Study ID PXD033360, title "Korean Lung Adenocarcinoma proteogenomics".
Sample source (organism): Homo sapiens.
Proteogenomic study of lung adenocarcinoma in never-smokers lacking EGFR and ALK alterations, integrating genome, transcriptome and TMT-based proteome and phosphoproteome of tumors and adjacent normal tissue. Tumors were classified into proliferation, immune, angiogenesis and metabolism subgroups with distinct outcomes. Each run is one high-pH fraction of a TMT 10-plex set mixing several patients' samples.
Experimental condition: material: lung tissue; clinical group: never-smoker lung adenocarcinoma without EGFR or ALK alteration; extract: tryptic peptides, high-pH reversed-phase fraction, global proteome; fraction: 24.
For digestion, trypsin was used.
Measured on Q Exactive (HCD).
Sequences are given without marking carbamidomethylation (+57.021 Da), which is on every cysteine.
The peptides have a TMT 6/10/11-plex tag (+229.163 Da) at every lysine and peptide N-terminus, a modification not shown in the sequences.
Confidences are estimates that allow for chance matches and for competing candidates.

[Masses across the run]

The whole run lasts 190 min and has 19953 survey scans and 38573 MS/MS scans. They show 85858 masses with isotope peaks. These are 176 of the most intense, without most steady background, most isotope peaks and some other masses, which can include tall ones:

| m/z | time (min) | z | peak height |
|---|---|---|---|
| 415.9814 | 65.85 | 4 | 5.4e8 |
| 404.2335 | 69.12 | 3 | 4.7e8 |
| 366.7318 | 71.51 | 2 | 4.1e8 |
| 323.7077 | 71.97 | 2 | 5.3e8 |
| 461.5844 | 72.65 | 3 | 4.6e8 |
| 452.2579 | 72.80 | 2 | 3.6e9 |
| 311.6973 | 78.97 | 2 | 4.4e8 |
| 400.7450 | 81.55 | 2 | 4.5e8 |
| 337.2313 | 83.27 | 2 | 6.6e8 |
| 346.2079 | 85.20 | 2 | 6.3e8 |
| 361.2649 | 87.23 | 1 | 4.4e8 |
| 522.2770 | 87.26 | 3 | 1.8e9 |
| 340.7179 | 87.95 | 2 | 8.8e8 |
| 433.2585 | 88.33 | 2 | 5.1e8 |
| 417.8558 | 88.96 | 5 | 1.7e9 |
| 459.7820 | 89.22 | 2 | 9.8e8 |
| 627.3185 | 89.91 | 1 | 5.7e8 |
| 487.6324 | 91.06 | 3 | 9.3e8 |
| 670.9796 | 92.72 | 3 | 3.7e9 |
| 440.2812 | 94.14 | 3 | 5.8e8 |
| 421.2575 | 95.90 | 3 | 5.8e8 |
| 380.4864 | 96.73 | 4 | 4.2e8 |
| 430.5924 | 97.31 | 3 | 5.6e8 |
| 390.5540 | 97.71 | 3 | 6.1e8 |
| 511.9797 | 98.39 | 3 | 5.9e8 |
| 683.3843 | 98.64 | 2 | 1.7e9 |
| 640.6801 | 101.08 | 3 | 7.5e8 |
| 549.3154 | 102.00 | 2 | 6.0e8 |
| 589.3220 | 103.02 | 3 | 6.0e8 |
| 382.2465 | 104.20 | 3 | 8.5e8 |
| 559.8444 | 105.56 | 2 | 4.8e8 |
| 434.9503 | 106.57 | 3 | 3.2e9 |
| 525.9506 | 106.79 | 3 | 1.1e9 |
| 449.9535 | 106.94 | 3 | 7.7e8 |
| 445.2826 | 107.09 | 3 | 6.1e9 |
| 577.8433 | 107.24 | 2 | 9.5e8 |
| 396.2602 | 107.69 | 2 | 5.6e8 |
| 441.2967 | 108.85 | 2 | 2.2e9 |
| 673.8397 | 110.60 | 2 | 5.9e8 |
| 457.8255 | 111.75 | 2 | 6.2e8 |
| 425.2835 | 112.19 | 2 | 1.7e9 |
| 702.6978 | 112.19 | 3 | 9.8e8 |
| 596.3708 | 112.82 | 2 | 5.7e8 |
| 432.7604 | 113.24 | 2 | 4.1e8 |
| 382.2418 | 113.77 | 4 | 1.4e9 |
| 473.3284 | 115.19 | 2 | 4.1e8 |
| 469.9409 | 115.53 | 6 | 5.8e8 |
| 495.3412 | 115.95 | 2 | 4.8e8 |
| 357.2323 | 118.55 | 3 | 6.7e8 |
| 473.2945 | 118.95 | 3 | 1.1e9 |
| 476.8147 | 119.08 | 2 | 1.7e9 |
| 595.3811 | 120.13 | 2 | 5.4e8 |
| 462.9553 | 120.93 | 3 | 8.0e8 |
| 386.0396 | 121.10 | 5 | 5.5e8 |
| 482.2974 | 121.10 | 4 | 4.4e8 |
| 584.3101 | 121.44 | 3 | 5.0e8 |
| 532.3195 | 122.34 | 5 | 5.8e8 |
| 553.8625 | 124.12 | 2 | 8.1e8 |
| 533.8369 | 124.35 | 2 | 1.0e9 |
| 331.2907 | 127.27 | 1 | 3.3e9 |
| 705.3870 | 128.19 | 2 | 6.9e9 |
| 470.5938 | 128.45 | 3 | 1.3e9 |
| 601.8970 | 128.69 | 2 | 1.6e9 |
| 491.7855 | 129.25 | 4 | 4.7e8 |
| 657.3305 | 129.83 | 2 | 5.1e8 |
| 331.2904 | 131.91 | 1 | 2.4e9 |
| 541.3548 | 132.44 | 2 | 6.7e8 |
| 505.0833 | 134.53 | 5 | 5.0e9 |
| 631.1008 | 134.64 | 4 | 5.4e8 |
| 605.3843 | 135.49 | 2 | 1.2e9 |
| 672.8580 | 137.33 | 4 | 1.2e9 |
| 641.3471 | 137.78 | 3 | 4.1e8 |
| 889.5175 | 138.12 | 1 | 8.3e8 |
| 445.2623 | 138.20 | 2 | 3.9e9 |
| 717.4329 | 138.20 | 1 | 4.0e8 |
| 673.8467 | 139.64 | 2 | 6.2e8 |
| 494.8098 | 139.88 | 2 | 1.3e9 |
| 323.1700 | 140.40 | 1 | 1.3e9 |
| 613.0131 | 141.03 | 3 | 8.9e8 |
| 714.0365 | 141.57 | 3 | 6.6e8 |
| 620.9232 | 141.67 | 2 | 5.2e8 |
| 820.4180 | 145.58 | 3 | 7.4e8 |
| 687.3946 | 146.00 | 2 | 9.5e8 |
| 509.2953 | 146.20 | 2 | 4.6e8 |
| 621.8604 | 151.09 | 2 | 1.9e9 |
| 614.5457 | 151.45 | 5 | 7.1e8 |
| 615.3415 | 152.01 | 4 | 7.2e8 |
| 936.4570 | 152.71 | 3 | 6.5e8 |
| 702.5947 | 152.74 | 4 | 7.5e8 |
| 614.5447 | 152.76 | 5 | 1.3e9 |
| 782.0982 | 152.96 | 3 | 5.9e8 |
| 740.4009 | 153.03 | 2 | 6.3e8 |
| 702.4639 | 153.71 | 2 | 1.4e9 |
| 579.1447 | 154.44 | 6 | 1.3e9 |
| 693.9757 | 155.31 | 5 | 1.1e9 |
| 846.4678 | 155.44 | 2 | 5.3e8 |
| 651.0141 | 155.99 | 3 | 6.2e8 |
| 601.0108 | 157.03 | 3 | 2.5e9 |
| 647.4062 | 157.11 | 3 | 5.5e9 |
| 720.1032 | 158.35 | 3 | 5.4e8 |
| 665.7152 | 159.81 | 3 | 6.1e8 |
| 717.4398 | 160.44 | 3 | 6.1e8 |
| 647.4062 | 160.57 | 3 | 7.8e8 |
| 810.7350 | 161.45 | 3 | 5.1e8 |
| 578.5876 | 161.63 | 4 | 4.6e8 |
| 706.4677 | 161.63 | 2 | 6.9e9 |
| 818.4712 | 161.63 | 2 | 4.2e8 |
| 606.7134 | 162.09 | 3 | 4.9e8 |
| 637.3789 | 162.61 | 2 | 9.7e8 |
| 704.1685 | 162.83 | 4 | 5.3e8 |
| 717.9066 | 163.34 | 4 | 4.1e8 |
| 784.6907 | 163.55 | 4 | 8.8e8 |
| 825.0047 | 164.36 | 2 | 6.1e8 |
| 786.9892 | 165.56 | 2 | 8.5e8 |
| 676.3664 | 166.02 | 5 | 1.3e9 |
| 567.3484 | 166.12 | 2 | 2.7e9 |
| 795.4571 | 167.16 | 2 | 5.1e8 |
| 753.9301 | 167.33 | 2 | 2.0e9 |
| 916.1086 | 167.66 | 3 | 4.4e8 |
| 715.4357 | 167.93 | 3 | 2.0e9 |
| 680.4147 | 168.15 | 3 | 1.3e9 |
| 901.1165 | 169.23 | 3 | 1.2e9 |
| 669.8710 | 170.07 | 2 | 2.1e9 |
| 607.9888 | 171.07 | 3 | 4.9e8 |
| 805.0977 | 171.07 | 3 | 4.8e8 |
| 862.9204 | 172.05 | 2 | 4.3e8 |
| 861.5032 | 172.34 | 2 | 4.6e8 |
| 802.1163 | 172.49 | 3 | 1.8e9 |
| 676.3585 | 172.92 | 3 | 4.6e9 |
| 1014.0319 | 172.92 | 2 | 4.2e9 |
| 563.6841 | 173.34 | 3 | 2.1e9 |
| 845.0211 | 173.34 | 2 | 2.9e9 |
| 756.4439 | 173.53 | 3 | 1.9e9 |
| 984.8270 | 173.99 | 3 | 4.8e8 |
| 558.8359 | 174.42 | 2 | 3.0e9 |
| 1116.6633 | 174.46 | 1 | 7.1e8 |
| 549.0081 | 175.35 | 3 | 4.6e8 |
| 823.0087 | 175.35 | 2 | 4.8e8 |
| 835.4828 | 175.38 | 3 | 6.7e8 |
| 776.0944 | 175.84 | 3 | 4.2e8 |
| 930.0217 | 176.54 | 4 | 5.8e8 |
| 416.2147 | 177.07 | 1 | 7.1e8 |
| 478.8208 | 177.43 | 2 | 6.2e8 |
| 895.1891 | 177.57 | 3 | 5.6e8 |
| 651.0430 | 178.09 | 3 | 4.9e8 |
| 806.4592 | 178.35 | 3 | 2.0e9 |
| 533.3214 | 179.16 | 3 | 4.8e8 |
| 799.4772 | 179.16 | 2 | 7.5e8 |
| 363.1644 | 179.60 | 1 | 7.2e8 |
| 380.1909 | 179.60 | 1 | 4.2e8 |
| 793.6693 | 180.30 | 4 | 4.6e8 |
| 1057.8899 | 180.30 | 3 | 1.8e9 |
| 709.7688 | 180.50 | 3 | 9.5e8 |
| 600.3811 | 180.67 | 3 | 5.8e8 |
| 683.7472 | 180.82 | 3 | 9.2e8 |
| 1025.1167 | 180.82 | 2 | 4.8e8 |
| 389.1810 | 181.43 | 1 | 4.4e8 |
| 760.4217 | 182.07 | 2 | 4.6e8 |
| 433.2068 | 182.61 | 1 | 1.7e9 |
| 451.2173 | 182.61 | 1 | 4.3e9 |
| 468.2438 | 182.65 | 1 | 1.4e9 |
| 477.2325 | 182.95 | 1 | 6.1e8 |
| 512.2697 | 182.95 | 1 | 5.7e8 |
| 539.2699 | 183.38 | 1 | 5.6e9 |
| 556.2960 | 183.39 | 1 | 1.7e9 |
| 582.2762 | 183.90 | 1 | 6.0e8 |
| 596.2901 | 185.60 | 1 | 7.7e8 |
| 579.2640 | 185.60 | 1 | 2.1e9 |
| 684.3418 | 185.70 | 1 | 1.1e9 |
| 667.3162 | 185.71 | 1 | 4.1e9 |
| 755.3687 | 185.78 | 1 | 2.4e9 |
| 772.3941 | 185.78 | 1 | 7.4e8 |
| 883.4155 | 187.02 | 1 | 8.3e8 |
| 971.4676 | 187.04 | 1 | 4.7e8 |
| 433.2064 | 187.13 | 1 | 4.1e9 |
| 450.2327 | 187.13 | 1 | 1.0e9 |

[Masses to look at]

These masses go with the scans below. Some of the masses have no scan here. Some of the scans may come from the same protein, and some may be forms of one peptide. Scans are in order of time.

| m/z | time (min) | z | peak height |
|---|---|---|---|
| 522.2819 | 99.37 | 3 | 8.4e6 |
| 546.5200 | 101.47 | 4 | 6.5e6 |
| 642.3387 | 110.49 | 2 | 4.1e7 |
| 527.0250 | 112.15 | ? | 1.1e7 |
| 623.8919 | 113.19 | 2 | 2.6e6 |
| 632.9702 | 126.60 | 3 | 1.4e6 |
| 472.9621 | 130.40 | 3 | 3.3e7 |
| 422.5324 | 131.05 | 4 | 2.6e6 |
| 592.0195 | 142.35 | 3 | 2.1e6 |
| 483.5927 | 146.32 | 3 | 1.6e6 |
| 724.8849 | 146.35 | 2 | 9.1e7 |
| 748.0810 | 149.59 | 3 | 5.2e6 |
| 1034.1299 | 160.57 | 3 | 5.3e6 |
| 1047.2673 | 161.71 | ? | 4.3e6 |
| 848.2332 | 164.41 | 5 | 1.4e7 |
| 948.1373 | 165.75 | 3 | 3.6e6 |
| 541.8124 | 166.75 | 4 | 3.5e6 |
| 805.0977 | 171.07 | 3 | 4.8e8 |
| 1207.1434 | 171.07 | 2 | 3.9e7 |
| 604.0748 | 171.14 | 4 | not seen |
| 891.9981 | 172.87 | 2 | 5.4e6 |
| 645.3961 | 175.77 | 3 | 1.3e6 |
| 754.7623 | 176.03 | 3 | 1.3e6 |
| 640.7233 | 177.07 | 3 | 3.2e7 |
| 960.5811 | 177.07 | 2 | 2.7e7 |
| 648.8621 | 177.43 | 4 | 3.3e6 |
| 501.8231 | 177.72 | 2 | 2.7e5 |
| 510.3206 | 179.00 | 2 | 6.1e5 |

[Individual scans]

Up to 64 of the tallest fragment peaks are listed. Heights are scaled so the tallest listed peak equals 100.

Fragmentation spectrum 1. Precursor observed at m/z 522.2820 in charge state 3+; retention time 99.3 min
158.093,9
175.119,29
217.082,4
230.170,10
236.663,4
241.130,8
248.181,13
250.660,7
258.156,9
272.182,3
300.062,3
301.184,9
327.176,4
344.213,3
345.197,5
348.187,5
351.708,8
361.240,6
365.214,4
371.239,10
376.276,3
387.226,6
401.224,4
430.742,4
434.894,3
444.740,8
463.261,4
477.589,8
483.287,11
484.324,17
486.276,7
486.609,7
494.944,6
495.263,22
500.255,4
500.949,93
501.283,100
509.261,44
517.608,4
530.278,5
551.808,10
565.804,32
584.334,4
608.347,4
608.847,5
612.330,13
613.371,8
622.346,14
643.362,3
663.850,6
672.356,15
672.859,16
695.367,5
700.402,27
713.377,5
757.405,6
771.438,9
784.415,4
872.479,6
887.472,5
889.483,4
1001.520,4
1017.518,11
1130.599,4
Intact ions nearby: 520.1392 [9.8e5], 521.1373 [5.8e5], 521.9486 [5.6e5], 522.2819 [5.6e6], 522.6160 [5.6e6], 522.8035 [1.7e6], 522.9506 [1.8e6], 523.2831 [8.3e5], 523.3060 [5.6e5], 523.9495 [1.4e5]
Matches:
* NRETASELLM[Oxidation]R (very strong)
Source protein: Spectrin beta chain, non-erythrocytic 1 (SPTBN1, Q01082)
Assigned peaks: {"501.283": "prec-CH4SO^3 iso1", "500.949": "prec-CH4SO^3", "509.261": "b7^2", "565.804": "b8^2", "175.119": "y1", "700.402": "y6-CH4SO", "484.324": "y4-CH4SO", "622.346": "b9^2", "612.330": "b3-NH3", "483.287": "b2-NH3", "1017.518": "b7", "230.170": "intact tag", "371.239": "y3-CH4SO", "158.093": "y1-NH3", "258.156": "y2-CH4SO", "771.438": "y7-CH4SO", "613.371": "y5-CH4SO", "444.740": "b6^2", "250.660": "b2^2", "872.479": "y8-CH4SO", "713.377": "b4-NH3", "401.224": "b5^2", "1001.520": "y9-CH4SO", "500.255": "b7-H2O^2", "1130.599": "b8", "784.415": "b5-NH3", "344.213": "b1"}

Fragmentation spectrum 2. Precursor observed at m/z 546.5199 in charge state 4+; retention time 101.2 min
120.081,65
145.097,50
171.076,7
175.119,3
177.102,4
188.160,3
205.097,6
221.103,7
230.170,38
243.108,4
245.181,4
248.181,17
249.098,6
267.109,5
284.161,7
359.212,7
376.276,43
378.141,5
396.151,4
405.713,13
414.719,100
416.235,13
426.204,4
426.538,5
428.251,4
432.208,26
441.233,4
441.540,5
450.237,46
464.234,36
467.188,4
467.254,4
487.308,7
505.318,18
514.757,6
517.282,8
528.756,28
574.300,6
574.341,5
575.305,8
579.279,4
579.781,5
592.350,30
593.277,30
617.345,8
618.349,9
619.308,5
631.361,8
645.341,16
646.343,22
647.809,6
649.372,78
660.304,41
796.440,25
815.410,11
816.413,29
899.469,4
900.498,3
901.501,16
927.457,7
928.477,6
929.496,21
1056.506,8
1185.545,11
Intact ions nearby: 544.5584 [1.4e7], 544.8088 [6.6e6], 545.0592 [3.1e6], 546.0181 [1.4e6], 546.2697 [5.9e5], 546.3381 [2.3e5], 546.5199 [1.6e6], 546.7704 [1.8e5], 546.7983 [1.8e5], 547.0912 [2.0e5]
Matches:
* EGEDM[Oxidation]IAEEHFGSEK at M+1 (strong)
Source protein: Spectrin beta chain, non-erythrocytic 1 (SPTBN1, Q01082)
Assigned peaks: {"649.372": "y4", "120.081": "F immonium", "376.276": "y1", "660.304": "b4", "230.170": "intact tag", "592.350": "y3", "796.440": "y5", "505.318": "y2", "416.235": "b2", "1185.545": "b9-CH4SO", "517.282": "a3", "1056.506": "b8-CH4SO", "631.361": "y4-H2O", "359.212": "b1", "927.457": "b7-CH4SO", "487.308": "y2-H2O", "378.141": "int EEH-H2O", "574.341": "y3-H2O", "467.188": "int AEEH", "467.254": "y6^2", "396.151": "int EEH"}

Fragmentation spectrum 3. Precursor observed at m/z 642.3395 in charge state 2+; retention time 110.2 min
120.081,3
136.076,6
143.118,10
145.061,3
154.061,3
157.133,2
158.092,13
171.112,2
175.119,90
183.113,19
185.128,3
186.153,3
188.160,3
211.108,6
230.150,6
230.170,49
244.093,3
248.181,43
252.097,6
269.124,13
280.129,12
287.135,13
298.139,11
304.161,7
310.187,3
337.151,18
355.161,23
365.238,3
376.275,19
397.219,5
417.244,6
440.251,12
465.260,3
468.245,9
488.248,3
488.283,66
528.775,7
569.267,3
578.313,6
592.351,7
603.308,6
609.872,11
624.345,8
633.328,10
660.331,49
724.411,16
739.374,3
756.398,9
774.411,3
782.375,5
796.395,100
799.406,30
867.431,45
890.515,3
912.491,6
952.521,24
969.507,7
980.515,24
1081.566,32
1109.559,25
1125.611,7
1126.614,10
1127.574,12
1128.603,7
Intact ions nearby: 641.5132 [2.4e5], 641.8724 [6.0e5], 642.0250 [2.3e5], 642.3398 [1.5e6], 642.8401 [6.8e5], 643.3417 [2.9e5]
Matches:
* SYCRALER (very weak)
Source protein: Placenta growth factor (PGF, P49763), if the peptide is right
Assigned peaks: {"796.395": "b4", "175.119": "y1", "488.283": "y4", "230.170": "intact tag", "867.431": "b5", "1081.566": "a7", "1109.559": "b7", "980.515": "b6", "952.521": "a6", "158.092": "y1-NH3", "287.135": "y2-NH3", "633.328": "prec-H2O^2", "304.161": "y2", "136.076": "Y immonium", "417.244": "y3", "185.128": "int AL", "157.133": "int AL-CO"}

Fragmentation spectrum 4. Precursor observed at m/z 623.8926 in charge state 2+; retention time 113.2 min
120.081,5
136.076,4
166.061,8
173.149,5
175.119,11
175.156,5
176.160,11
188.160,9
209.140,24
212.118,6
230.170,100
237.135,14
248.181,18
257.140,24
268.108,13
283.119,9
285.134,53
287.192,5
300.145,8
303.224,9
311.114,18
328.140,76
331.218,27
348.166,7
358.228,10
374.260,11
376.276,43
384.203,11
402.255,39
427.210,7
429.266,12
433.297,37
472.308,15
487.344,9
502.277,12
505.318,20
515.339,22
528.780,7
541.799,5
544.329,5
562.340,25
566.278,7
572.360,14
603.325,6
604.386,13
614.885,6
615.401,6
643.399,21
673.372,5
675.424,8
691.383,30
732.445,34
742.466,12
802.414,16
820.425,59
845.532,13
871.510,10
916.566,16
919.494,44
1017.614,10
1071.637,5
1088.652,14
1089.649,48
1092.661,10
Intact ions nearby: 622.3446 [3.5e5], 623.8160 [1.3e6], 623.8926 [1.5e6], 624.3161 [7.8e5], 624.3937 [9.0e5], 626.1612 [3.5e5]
Matches:
* TAIGAVEK (very strong)
Source protein: Transmembrane and coiled-coil domain-containing protein 3 (TMCO3, Q6UWJ1)
Assigned peaks: {"230.170": "intact tag", "376.276": "y1", "402.255": "b2", "732.445": "y5", "331.218": "b1", "515.339": "b3", "643.399": "b5", "505.318": "y2", "916.566": "y7", "572.360": "b4", "845.532": "y6", "604.386": "y3", "742.466": "b6", "374.260": "a2", "871.510": "b7", "303.224": "a1", "487.344": "a3", "675.424": "y4", "615.401": "a5", "614.885": "prec-H2O^2"}

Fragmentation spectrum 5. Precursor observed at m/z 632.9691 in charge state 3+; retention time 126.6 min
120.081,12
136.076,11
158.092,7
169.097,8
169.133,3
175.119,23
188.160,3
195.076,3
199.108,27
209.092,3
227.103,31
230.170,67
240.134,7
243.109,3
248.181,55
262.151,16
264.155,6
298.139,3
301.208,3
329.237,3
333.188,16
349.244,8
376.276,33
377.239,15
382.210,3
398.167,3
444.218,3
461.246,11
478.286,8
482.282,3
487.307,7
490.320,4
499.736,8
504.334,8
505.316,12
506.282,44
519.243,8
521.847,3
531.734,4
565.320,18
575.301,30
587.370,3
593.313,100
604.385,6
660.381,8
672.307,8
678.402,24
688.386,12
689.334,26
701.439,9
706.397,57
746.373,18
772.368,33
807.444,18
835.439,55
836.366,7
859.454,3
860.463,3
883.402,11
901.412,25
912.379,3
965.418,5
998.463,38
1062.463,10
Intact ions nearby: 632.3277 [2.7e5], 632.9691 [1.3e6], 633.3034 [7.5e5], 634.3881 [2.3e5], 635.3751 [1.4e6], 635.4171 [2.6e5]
Matches:
* FESLEPEM[Oxidation]NNQASR (very strong)
Source protein: Spectrin beta chain, non-erythrocytic 1 (SPTBN1, Q01082)
Assigned peaks: {"593.313": "b3", "230.170": "intact tag", "706.397": "b4", "835.439": "b5", "506.282": "b2", "998.463": "y9-CH4SO", "772.368": "y7-CH4SO", "227.103": "int EP", "199.108": "int EP-CO", "689.334": "y6", "901.412": "y8-CH4SO", "678.402": "a4", "175.119": "y1", "807.444": "a5", "565.320": "a3", "333.188": "y3", "262.151": "y2", "377.239": "b1", "120.081": "F immonium", "688.386": "b4-H2O", "461.246": "y4", "1062.463": "y9", "478.286": "a2", "349.244": "a1", "499.736": "y9-CH4SO^2", "672.307": "y6-NH3", "836.366": "y7", "158.092": "y1-NH3", "965.418": "y8", "531.734": "y9^2", "444.218": "y4-NH3", "209.092": "int EP-H2O", "243.109": "int NQ"}

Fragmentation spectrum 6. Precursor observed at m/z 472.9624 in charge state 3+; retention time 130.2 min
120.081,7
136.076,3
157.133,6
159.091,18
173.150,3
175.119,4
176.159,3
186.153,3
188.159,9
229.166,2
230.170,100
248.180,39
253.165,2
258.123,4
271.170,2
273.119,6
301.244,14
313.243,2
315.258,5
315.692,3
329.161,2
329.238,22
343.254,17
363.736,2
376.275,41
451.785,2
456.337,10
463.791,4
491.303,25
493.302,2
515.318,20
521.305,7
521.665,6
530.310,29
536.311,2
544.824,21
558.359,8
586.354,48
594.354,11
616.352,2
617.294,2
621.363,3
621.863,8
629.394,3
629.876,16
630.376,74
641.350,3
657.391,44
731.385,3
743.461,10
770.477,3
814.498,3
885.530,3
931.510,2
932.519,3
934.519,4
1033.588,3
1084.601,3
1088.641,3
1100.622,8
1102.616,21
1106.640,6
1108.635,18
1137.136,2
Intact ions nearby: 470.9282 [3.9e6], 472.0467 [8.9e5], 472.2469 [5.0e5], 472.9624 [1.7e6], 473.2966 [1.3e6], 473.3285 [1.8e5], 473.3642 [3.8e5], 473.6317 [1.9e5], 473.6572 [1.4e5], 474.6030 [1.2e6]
Matches:
* VWAAIRDK (very strong)
Source protein: Glucosidase 2 subunit beta (PRKCSH, P14314)
Assigned peaks: {"230.170": "intact tag", "630.376": "y3-NH3", "586.354": "b3", "657.391": "b4", "376.275": "y1", "491.303": "y2", "329.238": "b1", "544.824": "y7^2", "515.318": "b2", "159.091": "W immonium", "301.244": "a1", "743.461": "y4-NH3", "558.359": "a3", "521.305": "b7^2", "463.791": "b6^2", "258.123": "int WA", "629.394": "y3-H2O", "1088.641": "y7", "814.498": "y5-NH3", "885.530": "y6-NH3", "770.477": "b5", "315.692": "y3-NH3^2", "329.161": "int WAA", "536.311": "y7-NH3^2", "451.785": "y6^2"}

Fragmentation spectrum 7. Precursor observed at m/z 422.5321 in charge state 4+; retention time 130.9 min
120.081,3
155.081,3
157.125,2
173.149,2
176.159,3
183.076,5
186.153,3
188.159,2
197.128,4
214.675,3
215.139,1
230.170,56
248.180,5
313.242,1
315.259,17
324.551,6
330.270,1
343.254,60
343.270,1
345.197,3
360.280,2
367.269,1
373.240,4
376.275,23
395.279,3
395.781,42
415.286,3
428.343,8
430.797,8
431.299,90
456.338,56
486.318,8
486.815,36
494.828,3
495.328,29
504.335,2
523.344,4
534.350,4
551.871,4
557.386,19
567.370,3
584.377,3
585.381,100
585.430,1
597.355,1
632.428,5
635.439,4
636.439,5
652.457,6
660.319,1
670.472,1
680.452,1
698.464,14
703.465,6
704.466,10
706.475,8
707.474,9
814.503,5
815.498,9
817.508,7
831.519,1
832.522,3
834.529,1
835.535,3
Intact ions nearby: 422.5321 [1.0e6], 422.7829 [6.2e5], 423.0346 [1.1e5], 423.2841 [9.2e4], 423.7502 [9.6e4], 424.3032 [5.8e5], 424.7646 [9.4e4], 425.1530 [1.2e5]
Matches:
* LIELQAGKK (very strong)
Source protein: Glucosidase 2 subunit beta (PRKCSH, P14314)
Assigned peaks: {"585.381": "b3", "431.299": "y4^2", "343.254": "b1", "230.170": "intact tag", "456.338": "b2", "395.781": "y3^2", "486.815": "y5-NH3^2", "495.328": "y5^2", "376.275": "y1", "557.386": "a3", "315.259": "a1", "698.464": "b4", "428.343": "a2", "551.871": "y6^2", "567.370": "b3-H2O", "415.286": "int GK", "367.269": "y2^2", "670.472": "a4", "680.452": "b4-H2O"}

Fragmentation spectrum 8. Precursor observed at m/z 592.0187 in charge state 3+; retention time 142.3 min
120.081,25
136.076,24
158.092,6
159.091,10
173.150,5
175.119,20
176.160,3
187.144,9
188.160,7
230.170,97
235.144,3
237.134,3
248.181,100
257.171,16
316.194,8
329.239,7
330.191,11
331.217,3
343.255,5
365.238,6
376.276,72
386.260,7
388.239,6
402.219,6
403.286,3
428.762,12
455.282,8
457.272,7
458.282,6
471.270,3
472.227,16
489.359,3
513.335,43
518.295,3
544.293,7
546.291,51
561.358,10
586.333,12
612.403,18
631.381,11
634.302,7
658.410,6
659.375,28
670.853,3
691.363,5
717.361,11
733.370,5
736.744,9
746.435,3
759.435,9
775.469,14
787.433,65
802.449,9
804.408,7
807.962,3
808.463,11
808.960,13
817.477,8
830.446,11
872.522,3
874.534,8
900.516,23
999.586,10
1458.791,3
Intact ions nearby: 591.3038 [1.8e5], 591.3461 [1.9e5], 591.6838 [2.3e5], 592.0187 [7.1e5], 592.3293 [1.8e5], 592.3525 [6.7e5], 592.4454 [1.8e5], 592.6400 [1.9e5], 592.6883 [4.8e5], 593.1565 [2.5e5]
Matches:
* VGCIQIVYVHK (very strong)
Source protein: Intermembrane lipid transfer protein VPS13C (VPS13C, Q709C8)
Assigned peaks: {"230.170": "intact tag", "376.276": "y1", "787.433": "b5", "546.291": "b3", "513.335": "y2", "659.375": "b4", "136.076": "Y immonium", "900.516": "b6", "612.403": "y3", "257.171": "y2^2", "775.469": "y4", "631.381": "a4", "999.586": "b7", "759.435": "a5", "874.534": "y5", "386.260": "b2", "329.239": "b1", "388.239": "y4^2", "518.295": "a3", "237.134": "int VH", "872.522": "a6"}

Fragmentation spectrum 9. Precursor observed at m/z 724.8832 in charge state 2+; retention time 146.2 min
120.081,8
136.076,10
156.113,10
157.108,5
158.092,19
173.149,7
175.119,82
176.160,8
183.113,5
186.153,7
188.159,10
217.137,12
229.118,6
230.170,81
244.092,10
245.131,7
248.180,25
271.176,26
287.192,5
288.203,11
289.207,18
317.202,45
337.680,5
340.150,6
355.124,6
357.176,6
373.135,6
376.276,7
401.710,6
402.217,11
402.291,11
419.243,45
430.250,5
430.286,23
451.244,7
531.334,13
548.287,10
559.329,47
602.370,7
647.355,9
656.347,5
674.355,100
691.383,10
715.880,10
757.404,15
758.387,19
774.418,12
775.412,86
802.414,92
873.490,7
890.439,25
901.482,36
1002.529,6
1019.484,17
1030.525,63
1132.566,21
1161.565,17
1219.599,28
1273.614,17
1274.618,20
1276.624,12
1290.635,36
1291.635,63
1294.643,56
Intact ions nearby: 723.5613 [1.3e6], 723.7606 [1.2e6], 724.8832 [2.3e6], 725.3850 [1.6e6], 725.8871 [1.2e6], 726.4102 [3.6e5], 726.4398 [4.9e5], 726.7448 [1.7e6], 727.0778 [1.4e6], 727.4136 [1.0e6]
Matches:
* SLEDQVEMLR (very strong)
Source protein: Glucosidase 2 subunit beta (PRKCSH, P14314)
Assigned peaks: {"674.355": "b4", "802.414": "b5", "775.412": "y6", "175.119": "y1", "230.170": "intact tag", "1030.525": "b7", "559.329": "b3", "419.243": "y3", "317.202": "b1", "901.482": "b6", "271.176": "y2-NH3", "890.439": "y7", "430.286": "b2", "1132.566": "y9", "758.387": "y6-NH3", "158.092": "y1-NH3", "289.207": "a1", "1019.484": "y8", "1161.565": "b8", "757.404": "y6-H2O", "531.334": "a3", "217.137": "int ML-CO", "774.418": "a5", "402.217": "y3-NH3", "288.203": "y2", "402.291": "a2", "244.092": "int DQ", "715.880": "prec-H2O^2", "548.287": "y4", "647.355": "y5", "245.131": "int ML", "873.490": "a6", "1002.529": "a7", "229.118": "int VE", "373.135": "int EDQ", "357.176": "int QVE", "355.124": "int EDQ-H2O", "656.347": "b4-H2O", "157.108": "y1-H2O"}

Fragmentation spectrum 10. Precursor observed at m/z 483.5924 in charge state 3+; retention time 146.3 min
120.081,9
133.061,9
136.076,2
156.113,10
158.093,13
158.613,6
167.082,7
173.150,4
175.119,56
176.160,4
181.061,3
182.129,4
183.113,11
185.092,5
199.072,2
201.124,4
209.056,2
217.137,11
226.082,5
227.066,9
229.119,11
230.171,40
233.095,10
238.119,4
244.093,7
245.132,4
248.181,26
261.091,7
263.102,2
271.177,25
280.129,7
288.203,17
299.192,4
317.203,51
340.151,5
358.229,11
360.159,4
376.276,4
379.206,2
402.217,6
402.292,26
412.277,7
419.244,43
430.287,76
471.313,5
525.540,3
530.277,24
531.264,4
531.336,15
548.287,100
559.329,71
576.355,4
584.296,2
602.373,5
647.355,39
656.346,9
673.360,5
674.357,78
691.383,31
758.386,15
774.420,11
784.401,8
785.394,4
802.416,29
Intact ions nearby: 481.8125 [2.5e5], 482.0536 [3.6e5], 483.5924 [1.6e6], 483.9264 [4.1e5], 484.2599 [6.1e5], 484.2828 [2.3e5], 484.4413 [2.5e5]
The same neutral mass as scan 9, in a different charge state and at about the same time. The peaks in common include that scan's b3, b4, b5, y1, y2, y3, y4 and y5.
Matches:
* SLEDQVEMLR (very strong)
Source protein: Glucosidase 2 subunit beta (PRKCSH, P14314)
Assigned peaks: {"548.287": "y4", "674.357": "b4", "430.287": "b2", "559.329": "b3", "175.119": "y1", "317.203": "b1", "419.244": "y3", "230.171": "intact tag", "647.355": "y5", "802.416": "b5", "402.292": "a2", "271.177": "y2-NH3", "530.277": "y4-H2O", "288.203": "y2", "758.386": "y6-NH3", "531.336": "a3", "158.093": "y1-NH3", "217.137": "int ML-CO", "229.119": "int VE", "774.420": "a5", "233.095": "int EM-CO", "656.346": "b4-H2O", "784.401": "b5-H2O", "261.091": "int EM", "244.093": "int DQ", "412.277": "b2-H2O", "402.217": "y3-NH3", "201.124": "int VE-CO", "245.132": "int ML", "531.264": "y4-NH3", "360.159": "int VEM", "785.394": "b5-NH3", "379.206": "y6-H2O^2"}

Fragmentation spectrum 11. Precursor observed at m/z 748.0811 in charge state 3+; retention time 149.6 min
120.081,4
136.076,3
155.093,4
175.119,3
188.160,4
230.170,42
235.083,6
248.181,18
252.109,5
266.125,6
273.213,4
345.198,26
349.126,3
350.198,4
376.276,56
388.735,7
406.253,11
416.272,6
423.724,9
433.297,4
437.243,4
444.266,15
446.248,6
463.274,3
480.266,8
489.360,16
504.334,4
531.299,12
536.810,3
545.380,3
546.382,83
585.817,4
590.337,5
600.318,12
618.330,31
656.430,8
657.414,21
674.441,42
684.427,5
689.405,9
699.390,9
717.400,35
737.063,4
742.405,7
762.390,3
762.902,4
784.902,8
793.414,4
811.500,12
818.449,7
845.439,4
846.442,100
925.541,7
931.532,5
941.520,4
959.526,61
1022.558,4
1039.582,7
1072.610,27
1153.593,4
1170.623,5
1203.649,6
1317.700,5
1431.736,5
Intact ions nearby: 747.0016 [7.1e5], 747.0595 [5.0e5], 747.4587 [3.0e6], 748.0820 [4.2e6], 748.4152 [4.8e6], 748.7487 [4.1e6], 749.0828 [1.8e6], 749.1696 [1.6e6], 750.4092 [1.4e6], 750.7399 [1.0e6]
Matches:
* DVSSVELLMNNHQGIK (very strong)
Source protein: Spectrin beta chain, non-erythrocytic 1 (SPTBN1, Q01082)
Assigned peaks: {"846.442": "b6", "546.382": "y3", "959.526": "b7", "376.276": "y1", "674.441": "y4", "230.170": "intact tag", "717.400": "b5", "618.330": "b4", "1072.610": "b8", "345.198": "b1", "657.414": "y4-NH3", "489.360": "y2", "444.266": "b2", "811.500": "y5", "600.318": "b4-H2O", "531.299": "b3", "406.253": "y5^2", "689.405": "a5", "699.390": "b5-H2O", "656.430": "y4-H2O", "784.902": "b12^2", "818.449": "a6", "742.405": "prec-NH3^3", "1039.582": "y7", "925.541": "y6", "416.272": "a2", "1203.649": "b9", "266.125": "int HQ", "1431.736": "b11", "1170.623": "y8", "931.532": "a7", "252.109": "int NH", "590.337": "a4", "1317.700": "b10", "1022.558": "y7-NH3", "1153.593": "y8-NH3", "585.817": "y8^2", "941.520": "b7-H2O", "463.274": "y6^2"}

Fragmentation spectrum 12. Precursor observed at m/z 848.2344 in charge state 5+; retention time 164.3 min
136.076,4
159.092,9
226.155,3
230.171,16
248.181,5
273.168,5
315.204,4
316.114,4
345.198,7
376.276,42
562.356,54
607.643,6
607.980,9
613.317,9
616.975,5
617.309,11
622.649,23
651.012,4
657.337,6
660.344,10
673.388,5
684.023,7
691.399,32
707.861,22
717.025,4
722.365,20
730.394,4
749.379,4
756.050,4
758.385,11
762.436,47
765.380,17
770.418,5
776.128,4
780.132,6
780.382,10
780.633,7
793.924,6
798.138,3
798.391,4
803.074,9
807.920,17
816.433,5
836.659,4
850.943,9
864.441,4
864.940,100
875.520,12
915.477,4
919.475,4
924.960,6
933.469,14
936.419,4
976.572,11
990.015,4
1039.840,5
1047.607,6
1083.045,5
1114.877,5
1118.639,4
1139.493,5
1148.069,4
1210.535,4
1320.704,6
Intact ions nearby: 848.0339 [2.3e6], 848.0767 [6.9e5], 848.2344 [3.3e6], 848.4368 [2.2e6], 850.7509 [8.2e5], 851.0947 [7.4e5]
Matches:
* DTGNIGQERVDTVNHLADELINSGHSDAATIAEWK at M+2 (strong)
Source protein: Spectrin beta chain, non-erythrocytic 1 (SPTBN1, Q01082)
Assigned peaks: {"864.940": "b14^2", "562.356": "y2", "762.436": "y4", "376.276": "y1", "691.399": "y3", "622.649": "b15^3", "707.861": "b11^2", "722.365": "b18^3", "765.380": "b19^3", "807.920": "b13^2", "230.171": "intact tag", "933.469": "b15^2", "875.520": "y5", "617.309": "b4", "976.572": "y6", "758.385": "b12^2", "660.344": "b16^3", "159.092": "W immonium", "803.074": "b20^3", "345.198": "b1", "684.023": "b17^3", "1047.607": "y7", "1320.704": "y10", "924.960": "b15-NH3^2", "673.388": "y3-H2O", "1083.045": "b18^2", "1039.840": "b27^3", "273.168": "y2-NH3^2", "749.379": "b12-H2O^2", "1118.639": "y8", "730.394": "b5", "915.477": "b7", "316.114": "int ADE", "990.015": "b16^2"}

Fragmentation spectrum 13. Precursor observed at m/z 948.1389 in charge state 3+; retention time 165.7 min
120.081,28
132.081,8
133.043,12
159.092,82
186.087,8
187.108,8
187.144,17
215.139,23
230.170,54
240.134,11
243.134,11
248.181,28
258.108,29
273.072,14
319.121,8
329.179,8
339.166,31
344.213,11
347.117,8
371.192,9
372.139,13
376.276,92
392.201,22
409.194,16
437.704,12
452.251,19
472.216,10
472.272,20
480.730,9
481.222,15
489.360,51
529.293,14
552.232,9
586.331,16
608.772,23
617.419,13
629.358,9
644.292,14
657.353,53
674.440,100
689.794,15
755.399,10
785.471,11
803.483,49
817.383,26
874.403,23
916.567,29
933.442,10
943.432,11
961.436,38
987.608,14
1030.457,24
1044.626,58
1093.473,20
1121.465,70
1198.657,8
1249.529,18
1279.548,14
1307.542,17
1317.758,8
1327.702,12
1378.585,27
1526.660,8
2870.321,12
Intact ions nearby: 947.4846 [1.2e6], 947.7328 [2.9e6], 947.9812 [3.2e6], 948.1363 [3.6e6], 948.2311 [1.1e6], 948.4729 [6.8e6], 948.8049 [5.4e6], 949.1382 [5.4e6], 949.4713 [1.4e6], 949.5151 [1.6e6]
Matches:
* NQGQCGSCWAFSSVGALEGQLK (very strong)
Source protein: Cathepsin K (CTSK, P43235)
Assigned peaks: {"674.440": "y4", "376.276": "y1", "159.092": "W immonium", "1121.465": "b8", "1044.626": "y8", "230.170": "intact tag", "657.353": "b4", "489.360": "y2", "803.483": "y5", "961.436": "b7", "916.567": "y6", "120.081": "F immonium", "1378.585": "b10", "817.383": "b5", "874.403": "b6", "215.139": "int LE-CO", "472.272": "b2", "1093.473": "a8", "1307.542": "b9", "987.608": "y7", "529.293": "b3", "1279.548": "a9", "617.419": "y3", "133.043": "C(cam) immonium", "785.471": "y5-H2O", "344.213": "b1", "243.134": "int LE", "943.432": "b7-H2O", "933.442": "a7", "629.358": "a4", "371.192": "int GALE", "347.117": "int CW", "319.121": "int CW-CO", "1317.758": "y11", "187.108": "int SV", "186.087": "int QG"}

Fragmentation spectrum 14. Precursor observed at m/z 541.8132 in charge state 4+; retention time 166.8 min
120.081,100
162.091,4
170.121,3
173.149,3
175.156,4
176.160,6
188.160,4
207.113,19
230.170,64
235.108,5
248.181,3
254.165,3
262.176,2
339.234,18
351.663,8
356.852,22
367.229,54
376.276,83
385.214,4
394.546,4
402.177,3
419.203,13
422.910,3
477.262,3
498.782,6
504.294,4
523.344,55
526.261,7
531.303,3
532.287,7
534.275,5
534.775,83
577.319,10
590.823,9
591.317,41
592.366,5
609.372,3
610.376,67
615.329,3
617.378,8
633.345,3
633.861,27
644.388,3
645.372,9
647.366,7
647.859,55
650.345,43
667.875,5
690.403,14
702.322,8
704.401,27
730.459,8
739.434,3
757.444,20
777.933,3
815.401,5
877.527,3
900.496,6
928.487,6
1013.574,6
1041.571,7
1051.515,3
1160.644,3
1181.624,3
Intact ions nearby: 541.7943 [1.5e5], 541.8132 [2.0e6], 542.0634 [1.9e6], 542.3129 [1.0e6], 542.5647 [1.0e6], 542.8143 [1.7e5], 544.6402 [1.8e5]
Matches:
* HPADFRDIILFSFK (very strong)
Source protein: Intermembrane lipid transfer protein VPS13C (VPS13C, Q709C8)
Assigned peaks: {"120.081": "F immonium", "376.276": "y1", "534.775": "b7^2", "610.376": "y3", "230.170": "intact tag", "647.859": "b9^2", "523.344": "y2", "367.229": "b1", "650.345": "b4", "591.317": "b8^2", "704.401": "b10^2", "356.852": "b7^3", "757.444": "y4", "207.113": "int FS-CO", "339.234": "a1", "419.203": "int DFR", "702.322": "int PADFRD", "526.261": "b7-NH3^2", "532.287": "int FRDI", "235.108": "int FS", "592.366": "y3-H2O", "394.546": "b8^3", "777.933": "b11^2", "739.434": "y4-H2O", "477.262": "b6^2", "1181.624": "b8", "1051.515": "b7-NH3", "262.176": "y2^2"}

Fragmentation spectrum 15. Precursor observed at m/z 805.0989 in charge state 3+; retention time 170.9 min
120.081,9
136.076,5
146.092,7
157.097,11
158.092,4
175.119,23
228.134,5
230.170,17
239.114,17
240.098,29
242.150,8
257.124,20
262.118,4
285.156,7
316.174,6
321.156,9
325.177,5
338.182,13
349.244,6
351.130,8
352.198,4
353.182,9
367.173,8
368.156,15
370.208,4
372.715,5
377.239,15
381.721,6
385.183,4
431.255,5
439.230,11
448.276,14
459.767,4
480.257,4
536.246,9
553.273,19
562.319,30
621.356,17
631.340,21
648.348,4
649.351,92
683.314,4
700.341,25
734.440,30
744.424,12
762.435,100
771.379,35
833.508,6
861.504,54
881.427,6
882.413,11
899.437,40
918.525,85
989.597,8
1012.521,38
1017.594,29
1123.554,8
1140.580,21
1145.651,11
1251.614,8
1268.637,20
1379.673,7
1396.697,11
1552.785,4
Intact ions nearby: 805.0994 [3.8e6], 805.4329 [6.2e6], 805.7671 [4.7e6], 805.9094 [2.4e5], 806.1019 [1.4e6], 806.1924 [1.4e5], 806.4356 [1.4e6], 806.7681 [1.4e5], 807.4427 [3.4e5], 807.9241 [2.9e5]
Matches:
* FANSLVGVQQQLQAFNTYR (very strong)
Source protein: Spectrin beta chain, non-erythrocytic 1 (SPTBN1, Q01082)
Assigned peaks: {"762.435": "b5", "649.351": "b4", "918.525": "b7", "861.504": "b6", "899.437": "y7", "1012.521": "y8", "771.379": "y6", "562.319": "b3", "734.440": "a5", "1017.594": "b8", "700.341": "y5", "175.119": "y1", "1140.580": "y9", "631.340": "b4-H2O", "257.124": "int QQ", "1268.637": "y10", "553.273": "y4", "621.356": "a4", "230.170": "intact tag", "377.239": "b1", "448.276": "b2", "338.182": "y2", "744.424": "b5-H2O", "882.413": "y7-NH3", "1396.697": "y11", "439.230": "y3", "157.097": "int VG", "1145.651": "b9", "120.081": "F immonium", "321.156": "y2-NH3", "536.246": "y4-NH3", "242.150": "int QL", "989.597": "a8", "1123.554": "y9-NH3", "1251.614": "y10-NH3", "1379.673": "y11-NH3", "285.156": "int GVQ", "833.508": "a6", "349.244": "a1", "881.427": "y7-H2O", "228.134": "int VQ", "136.076": "Y immonium", "158.092": "y1-NH3", "1552.785": "y13", "370.208": "int QQL", "385.183": "int QQQ", "262.118": "int FN", "683.314": "y5-NH3"}

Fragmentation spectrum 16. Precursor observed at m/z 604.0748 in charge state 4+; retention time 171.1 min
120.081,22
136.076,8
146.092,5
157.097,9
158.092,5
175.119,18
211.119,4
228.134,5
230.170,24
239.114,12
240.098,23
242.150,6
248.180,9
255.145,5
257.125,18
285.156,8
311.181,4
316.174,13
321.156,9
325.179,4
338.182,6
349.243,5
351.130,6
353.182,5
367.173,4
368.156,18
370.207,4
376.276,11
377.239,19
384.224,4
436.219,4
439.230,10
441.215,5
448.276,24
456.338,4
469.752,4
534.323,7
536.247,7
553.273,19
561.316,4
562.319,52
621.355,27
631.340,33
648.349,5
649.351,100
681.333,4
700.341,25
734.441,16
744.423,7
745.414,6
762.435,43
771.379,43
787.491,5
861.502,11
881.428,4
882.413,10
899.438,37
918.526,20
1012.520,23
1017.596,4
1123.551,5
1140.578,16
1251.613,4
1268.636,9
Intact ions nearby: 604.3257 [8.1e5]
Same neutral mass as scan 15, in a different charge state and at about the same time. Recurring here: that scan's y3, y4, y5, y6, y7, y8, y9 and y10.
Matches:
* FANSLVGVQQQLQAFNTYR (very strong)
Source protein: Spectrin beta chain, non-erythrocytic 1 (SPTBN1, Q01082)
Assigned peaks: {"649.351": "b4", "562.319": "b3", "762.435": "b5", "771.379": "y6", "899.438": "y7", "631.340": "b4-H2O", "621.355": "a4", "700.341": "y5", "230.170": "intact tag", "448.276": "b2", "1012.520": "y8", "120.081": "F immonium", "918.526": "b7", "553.273": "y4", "377.239": "b1", "257.125": "int QQ", "175.119": "y1", "1140.578": "y9", "734.441": "a5", "861.502": "b6", "882.413": "y7-NH3", "439.230": "y3", "321.156": "y2-NH3", "1268.636": "y10", "157.097": "int VG", "136.076": "Y immonium", "285.156": "int GVQ", "536.247": "y4-NH3", "534.323": "a3", "744.423": "b5-H2O", "242.150": "int QL", "745.414": "b5-NH3", "338.182": "y2", "349.243": "a1", "228.134": "int VQ", "158.092": "y1-NH3", "1123.551": "y9-NH3", "441.215": "y7-H2O^2", "1251.613": "y10-NH3", "881.428": "y7-H2O", "1017.596": "b8", "370.207": "int QQL", "384.224": "int VGVQ"}

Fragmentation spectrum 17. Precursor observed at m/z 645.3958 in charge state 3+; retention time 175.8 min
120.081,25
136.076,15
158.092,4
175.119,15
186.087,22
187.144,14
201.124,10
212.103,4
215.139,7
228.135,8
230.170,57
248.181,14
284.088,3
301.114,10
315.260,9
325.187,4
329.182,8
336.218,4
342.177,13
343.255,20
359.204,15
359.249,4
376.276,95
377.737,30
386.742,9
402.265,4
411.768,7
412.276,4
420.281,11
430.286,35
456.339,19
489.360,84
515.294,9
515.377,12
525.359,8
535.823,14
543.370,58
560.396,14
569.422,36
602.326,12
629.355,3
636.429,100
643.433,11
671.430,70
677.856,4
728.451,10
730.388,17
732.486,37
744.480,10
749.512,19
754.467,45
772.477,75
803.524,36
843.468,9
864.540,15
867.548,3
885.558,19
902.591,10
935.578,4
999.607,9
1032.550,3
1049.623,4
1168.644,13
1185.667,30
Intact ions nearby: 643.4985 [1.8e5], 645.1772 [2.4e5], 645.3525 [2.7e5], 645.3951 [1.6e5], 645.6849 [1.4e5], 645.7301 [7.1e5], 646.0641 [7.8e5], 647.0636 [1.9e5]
Matches:
* LSLQTLNADIFLK (very strong)
Source protein: Transmembrane protein 131 (TMEM131, Q92545)
Assigned peaks: {"636.429": "y3", "376.276": "y1", "489.360": "y2", "772.477": "b5", "671.430": "b4", "543.370": "b3", "230.170": "intact tag", "754.467": "b5-H2O", "732.486": "y4-NH3", "430.286": "b2", "1185.667": "b9", "120.081": "F immonium", "186.087": "int NA", "343.255": "b1", "749.512": "y4", "885.558": "b6", "864.540": "y5", "187.144": "int TL-CO", "1168.644": "b9-NH3", "515.377": "a3", "643.433": "a4", "201.124": "int SL", "744.480": "a5", "301.114": "int NAD", "999.607": "b7", "315.260": "a1", "329.182": "int SLQ", "525.359": "b3-H2O", "228.135": "int LN", "215.139": "int TL", "359.249": "y1-NH3", "1049.623": "y7", "158.092": "int NA-CO", "935.578": "y6", "412.276": "b2-H2O", "867.548": "b6-H2O"}

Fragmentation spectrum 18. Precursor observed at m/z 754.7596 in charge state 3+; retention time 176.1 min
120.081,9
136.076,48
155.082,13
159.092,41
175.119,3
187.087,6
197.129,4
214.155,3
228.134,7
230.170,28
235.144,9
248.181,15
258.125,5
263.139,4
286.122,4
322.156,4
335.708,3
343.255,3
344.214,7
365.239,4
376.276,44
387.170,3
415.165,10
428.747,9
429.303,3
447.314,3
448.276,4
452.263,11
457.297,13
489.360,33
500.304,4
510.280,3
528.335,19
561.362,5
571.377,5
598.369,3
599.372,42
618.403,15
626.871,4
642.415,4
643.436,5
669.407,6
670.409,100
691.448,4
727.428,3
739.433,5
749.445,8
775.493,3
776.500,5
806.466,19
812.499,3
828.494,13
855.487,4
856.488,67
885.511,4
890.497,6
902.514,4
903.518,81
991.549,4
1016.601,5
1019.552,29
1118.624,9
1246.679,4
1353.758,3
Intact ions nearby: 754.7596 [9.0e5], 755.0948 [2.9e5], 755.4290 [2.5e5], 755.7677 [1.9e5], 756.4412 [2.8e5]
Matches:
* NLAAAWYVQIPGMEIK (very strong)
Source protein: Intermembrane lipid transfer protein VPS13C (VPS13C, Q709C8)
Assigned peaks: {"670.409": "b5", "903.518": "y6", "856.488": "b6", "136.076": "Y immonium", "376.276": "y1", "599.372": "b4", "159.092": "W immonium", "489.360": "y2", "1019.552": "b7", "230.170": "intact tag", "528.335": "b3", "806.466": "y5", "618.403": "y3", "828.494": "a6", "155.082": "int PG", "457.297": "b2", "452.263": "y6^2", "415.165": "int PGME", "1118.624": "b8", "235.144": "int YV-CO", "749.445": "y4", "228.134": "int VQ", "344.214": "b1", "1016.601": "y7", "258.125": "int AW", "571.377": "a4", "286.122": "int PGM", "263.139": "int YV", "885.511": "y6-H2O", "1246.679": "b9", "642.415": "a5", "429.303": "a2"}

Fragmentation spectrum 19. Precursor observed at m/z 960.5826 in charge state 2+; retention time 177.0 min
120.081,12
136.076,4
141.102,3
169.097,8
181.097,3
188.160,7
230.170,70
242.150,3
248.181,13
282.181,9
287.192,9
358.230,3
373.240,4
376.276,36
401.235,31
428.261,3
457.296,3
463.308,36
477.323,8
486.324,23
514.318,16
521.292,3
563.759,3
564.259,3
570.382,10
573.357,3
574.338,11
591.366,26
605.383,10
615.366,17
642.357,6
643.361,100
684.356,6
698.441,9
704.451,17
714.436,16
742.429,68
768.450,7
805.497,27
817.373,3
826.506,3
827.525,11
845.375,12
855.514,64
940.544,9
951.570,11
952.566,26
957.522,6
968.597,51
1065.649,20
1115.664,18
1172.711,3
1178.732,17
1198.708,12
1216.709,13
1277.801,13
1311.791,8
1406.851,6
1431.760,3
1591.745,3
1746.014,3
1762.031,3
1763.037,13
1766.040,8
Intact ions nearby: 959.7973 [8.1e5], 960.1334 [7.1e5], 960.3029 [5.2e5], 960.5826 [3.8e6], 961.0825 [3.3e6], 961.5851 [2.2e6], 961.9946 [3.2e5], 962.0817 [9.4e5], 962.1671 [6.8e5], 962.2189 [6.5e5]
Matches:
* GNLEVLLFTIQSK (very strong)
Source protein: Spectrin beta chain, non-erythrocytic 1 (SPTBN1, Q01082) (or a close relative)
Assigned peaks: {"643.361": "b4", "230.170": "intact tag", "742.429": "b5", "855.514": "b6", "968.597": "b7", "376.276": "y1", "463.308": "y2", "401.235": "b2", "805.497": "y5", "591.366": "y3", "952.566": "y6", "486.324": "a3", "1065.649": "y7", "1115.664": "b8", "1178.732": "y8", "704.451": "y4", "615.366": "a4", "514.318": "b3", "714.436": "a5", "1216.709": "b9", "1277.801": "y9", "120.081": "F immonium", "1198.708": "b9-H2O", "574.338": "y3-NH3", "951.570": "prec-H2O^2", "287.192": "b1", "1311.791": "b10-H2O", "1406.851": "y10", "373.240": "a2", "242.150": "int IQ", "573.357": "y3-H2O"}

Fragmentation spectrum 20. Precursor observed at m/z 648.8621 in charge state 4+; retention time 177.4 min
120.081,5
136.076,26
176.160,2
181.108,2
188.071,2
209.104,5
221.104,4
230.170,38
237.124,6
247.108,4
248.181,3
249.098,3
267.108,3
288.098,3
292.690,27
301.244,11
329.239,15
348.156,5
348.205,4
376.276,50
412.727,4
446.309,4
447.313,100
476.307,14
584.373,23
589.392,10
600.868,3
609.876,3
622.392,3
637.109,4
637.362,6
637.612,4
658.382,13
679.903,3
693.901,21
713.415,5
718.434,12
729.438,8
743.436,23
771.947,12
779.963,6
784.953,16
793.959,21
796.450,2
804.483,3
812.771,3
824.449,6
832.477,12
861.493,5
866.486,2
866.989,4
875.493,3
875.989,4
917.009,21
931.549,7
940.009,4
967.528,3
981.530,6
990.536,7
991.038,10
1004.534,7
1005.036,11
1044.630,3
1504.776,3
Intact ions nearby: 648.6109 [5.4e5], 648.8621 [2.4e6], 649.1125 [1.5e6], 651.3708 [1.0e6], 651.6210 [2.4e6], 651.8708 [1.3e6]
Matches:
* VFLENVIWYAVTNTEHAK (very strong)
Source protein: Histone H4-like protein type G (H4C7, Q99525)
Assigned peaks: {"447.313": "y2", "376.276": "y1", "230.170": "intact tag", "292.690": "y3^2", "136.076": "Y immonium", "584.373": "y3", "329.239": "b1", "476.307": "b2", "718.434": "b4", "832.477": "b5", "301.244": "a1", "589.392": "b3", "931.549": "b6", "713.415": "y4", "120.081": "F immonium", "209.104": "int HA", "348.205": "y4-H2O^2", "804.483": "a5", "249.098": "int EH-H2O", "267.108": "int EH", "1044.630": "b7", "181.108": "int HA-CO", "796.450": "y5-H2O"}

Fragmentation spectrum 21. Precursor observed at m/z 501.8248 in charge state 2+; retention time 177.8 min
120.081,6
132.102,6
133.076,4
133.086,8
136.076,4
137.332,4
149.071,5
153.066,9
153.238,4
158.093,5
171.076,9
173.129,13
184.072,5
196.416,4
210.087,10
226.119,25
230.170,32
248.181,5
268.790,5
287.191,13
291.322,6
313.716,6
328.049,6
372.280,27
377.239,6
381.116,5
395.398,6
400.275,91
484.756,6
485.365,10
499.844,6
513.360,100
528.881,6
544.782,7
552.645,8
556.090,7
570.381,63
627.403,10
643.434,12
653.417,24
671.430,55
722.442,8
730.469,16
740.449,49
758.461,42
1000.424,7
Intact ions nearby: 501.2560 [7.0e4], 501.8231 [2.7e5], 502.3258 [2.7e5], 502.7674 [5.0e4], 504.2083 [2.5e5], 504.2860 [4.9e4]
Matches:
* GLLGTSLL (very strong)
Source protein: Intermembrane lipid transfer protein VPS13C (VPS13C, Q709C8)
Assigned peaks: {"513.360": "b3", "400.275": "b2", "570.381": "b4", "671.430": "b5", "740.449": "b6-H2O", "758.461": "b6", "230.170": "intact tag", "372.280": "a2", "653.417": "b5-H2O", "730.469": "a6", "287.191": "b1", "643.434": "a5", "485.365": "a3", "132.102": "y1"}

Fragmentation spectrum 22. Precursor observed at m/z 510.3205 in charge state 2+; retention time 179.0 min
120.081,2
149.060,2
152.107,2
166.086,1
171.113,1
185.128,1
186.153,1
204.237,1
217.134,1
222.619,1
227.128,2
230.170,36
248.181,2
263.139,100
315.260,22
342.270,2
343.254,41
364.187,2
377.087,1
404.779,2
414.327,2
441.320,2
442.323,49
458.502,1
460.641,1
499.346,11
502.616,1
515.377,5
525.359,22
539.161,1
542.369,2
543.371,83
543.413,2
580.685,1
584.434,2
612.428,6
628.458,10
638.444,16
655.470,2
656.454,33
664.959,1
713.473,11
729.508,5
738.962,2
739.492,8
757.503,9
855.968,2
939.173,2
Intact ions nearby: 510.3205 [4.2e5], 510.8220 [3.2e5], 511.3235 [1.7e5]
Matches:
* IVTLTPF (strong)
Source protein: Intermembrane lipid transfer protein VPS13C (VPS13C, Q709C8) (or a close relative)
Assigned peaks: {"263.139": "y2", "543.371": "b3", "442.323": "b2", "343.254": "b1", "230.170": "intact tag", "656.454": "b4", "525.359": "b3-H2O", "315.260": "a1", "638.444": "b4-H2O", "628.458": "a4", "757.503": "b5", "739.492": "b5-H2O", "729.508": "a5", "515.377": "a3", "414.327": "a2", "120.081": "F immonium", "364.187": "y3", "166.086": "y1"}

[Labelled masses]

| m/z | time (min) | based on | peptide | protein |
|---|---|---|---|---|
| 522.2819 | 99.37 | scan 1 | NRETASELLM[Oxidation]R | SPTBN1 |
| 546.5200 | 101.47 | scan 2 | EGEDM[Oxidation]IAEEHFGSEK at M+1 | SPTBN1 |
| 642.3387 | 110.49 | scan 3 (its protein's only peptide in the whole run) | SYCRALER (only a guess) | PGF, if the peptide is right (rests on one peptide) |
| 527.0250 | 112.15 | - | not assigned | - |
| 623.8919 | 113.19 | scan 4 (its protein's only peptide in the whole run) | TAIGAVEK | TMCO3 (rests on one peptide) |
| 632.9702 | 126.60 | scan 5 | FESLEPEM[Oxidation]NNQASR | SPTBN1 |
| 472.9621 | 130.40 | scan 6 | VWAAIRDK | PRKCSH |
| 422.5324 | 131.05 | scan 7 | LIELQAGKK | PRKCSH |
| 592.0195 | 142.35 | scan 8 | VGCIQIVYVHK | VPS13C |
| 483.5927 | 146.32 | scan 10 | SLEDQVEMLR | PRKCSH |
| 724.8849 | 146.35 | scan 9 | SLEDQVEMLR | PRKCSH |
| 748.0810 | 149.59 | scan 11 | DVSSVELLMNNHQGIK | SPTBN1 |
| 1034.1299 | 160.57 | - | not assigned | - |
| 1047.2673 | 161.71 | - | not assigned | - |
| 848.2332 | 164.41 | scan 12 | DTGNIGQERVDTVNHLADELINSGHSDAATIAEWK at M+2 | SPTBN1 |
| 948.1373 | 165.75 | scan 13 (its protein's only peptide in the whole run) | NQGQCGSCWAFSSVGALEGQLK | CTSK (rests on one peptide) |
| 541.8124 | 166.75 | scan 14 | HPADFRDIILFSFK | VPS13C |
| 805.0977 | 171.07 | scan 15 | FANSLVGVQQQLQAFNTYR | SPTBN1 |
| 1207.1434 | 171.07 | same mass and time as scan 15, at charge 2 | FANSLVGVQQQLQAFNTYR | SPTBN1 |
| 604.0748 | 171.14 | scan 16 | FANSLVGVQQQLQAFNTYR | SPTBN1 |
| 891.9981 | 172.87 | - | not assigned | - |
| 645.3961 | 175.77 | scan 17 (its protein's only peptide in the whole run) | LSLQTLNADIFLK | TMEM131 (rests on one peptide) |
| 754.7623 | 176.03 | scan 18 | NLAAAWYVQIPGMEIK | VPS13C |
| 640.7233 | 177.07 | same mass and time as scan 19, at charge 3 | GNLEVLLFTIQSK | SPTBN1 (or a close relative) |
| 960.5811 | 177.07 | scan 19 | GNLEVLLFTIQSK | SPTBN1 (or a close relative) |
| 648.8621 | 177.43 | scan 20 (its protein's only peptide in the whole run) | VFLENVIWYAVTNTEHAK | H4C7 (rests on one peptide) |
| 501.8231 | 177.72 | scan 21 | GLLGTSLL | VPS13C |
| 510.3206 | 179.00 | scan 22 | IVTLTPF | VPS13C (or a close relative) |

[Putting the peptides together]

- Scans 1, 2, 5, 11, 12, 15, 16 and 19: 7 peptides of Spectrin beta chain, non-erythrocytic 1 (SPTBN1, Q01082). These scans cover residues 330-348, 360-372, 700-714, 891-904, 1260-1270, 1746-1780 and 1942-1957 of its 2364 residues. 1 of the peptides could also come from a close relative.
- Scans 6, 7, 9 and 10: 3 peptides of Glucosidase 2 subunit beta (PRKCSH, P14314). These scans cover residues 159-177 and 272-279 of its 528 residues.
- Scans 8, 14, 18, 21 and 22: 5 peptides of Intermembrane lipid transfer protein VPS13C (VPS13C, Q709C8). These scans cover residues 859-866, 1700-1710, 1845-1860, 2793-2806 and 2865-2871 of its 3753 residues. 1 of the peptides could also come from a close relative.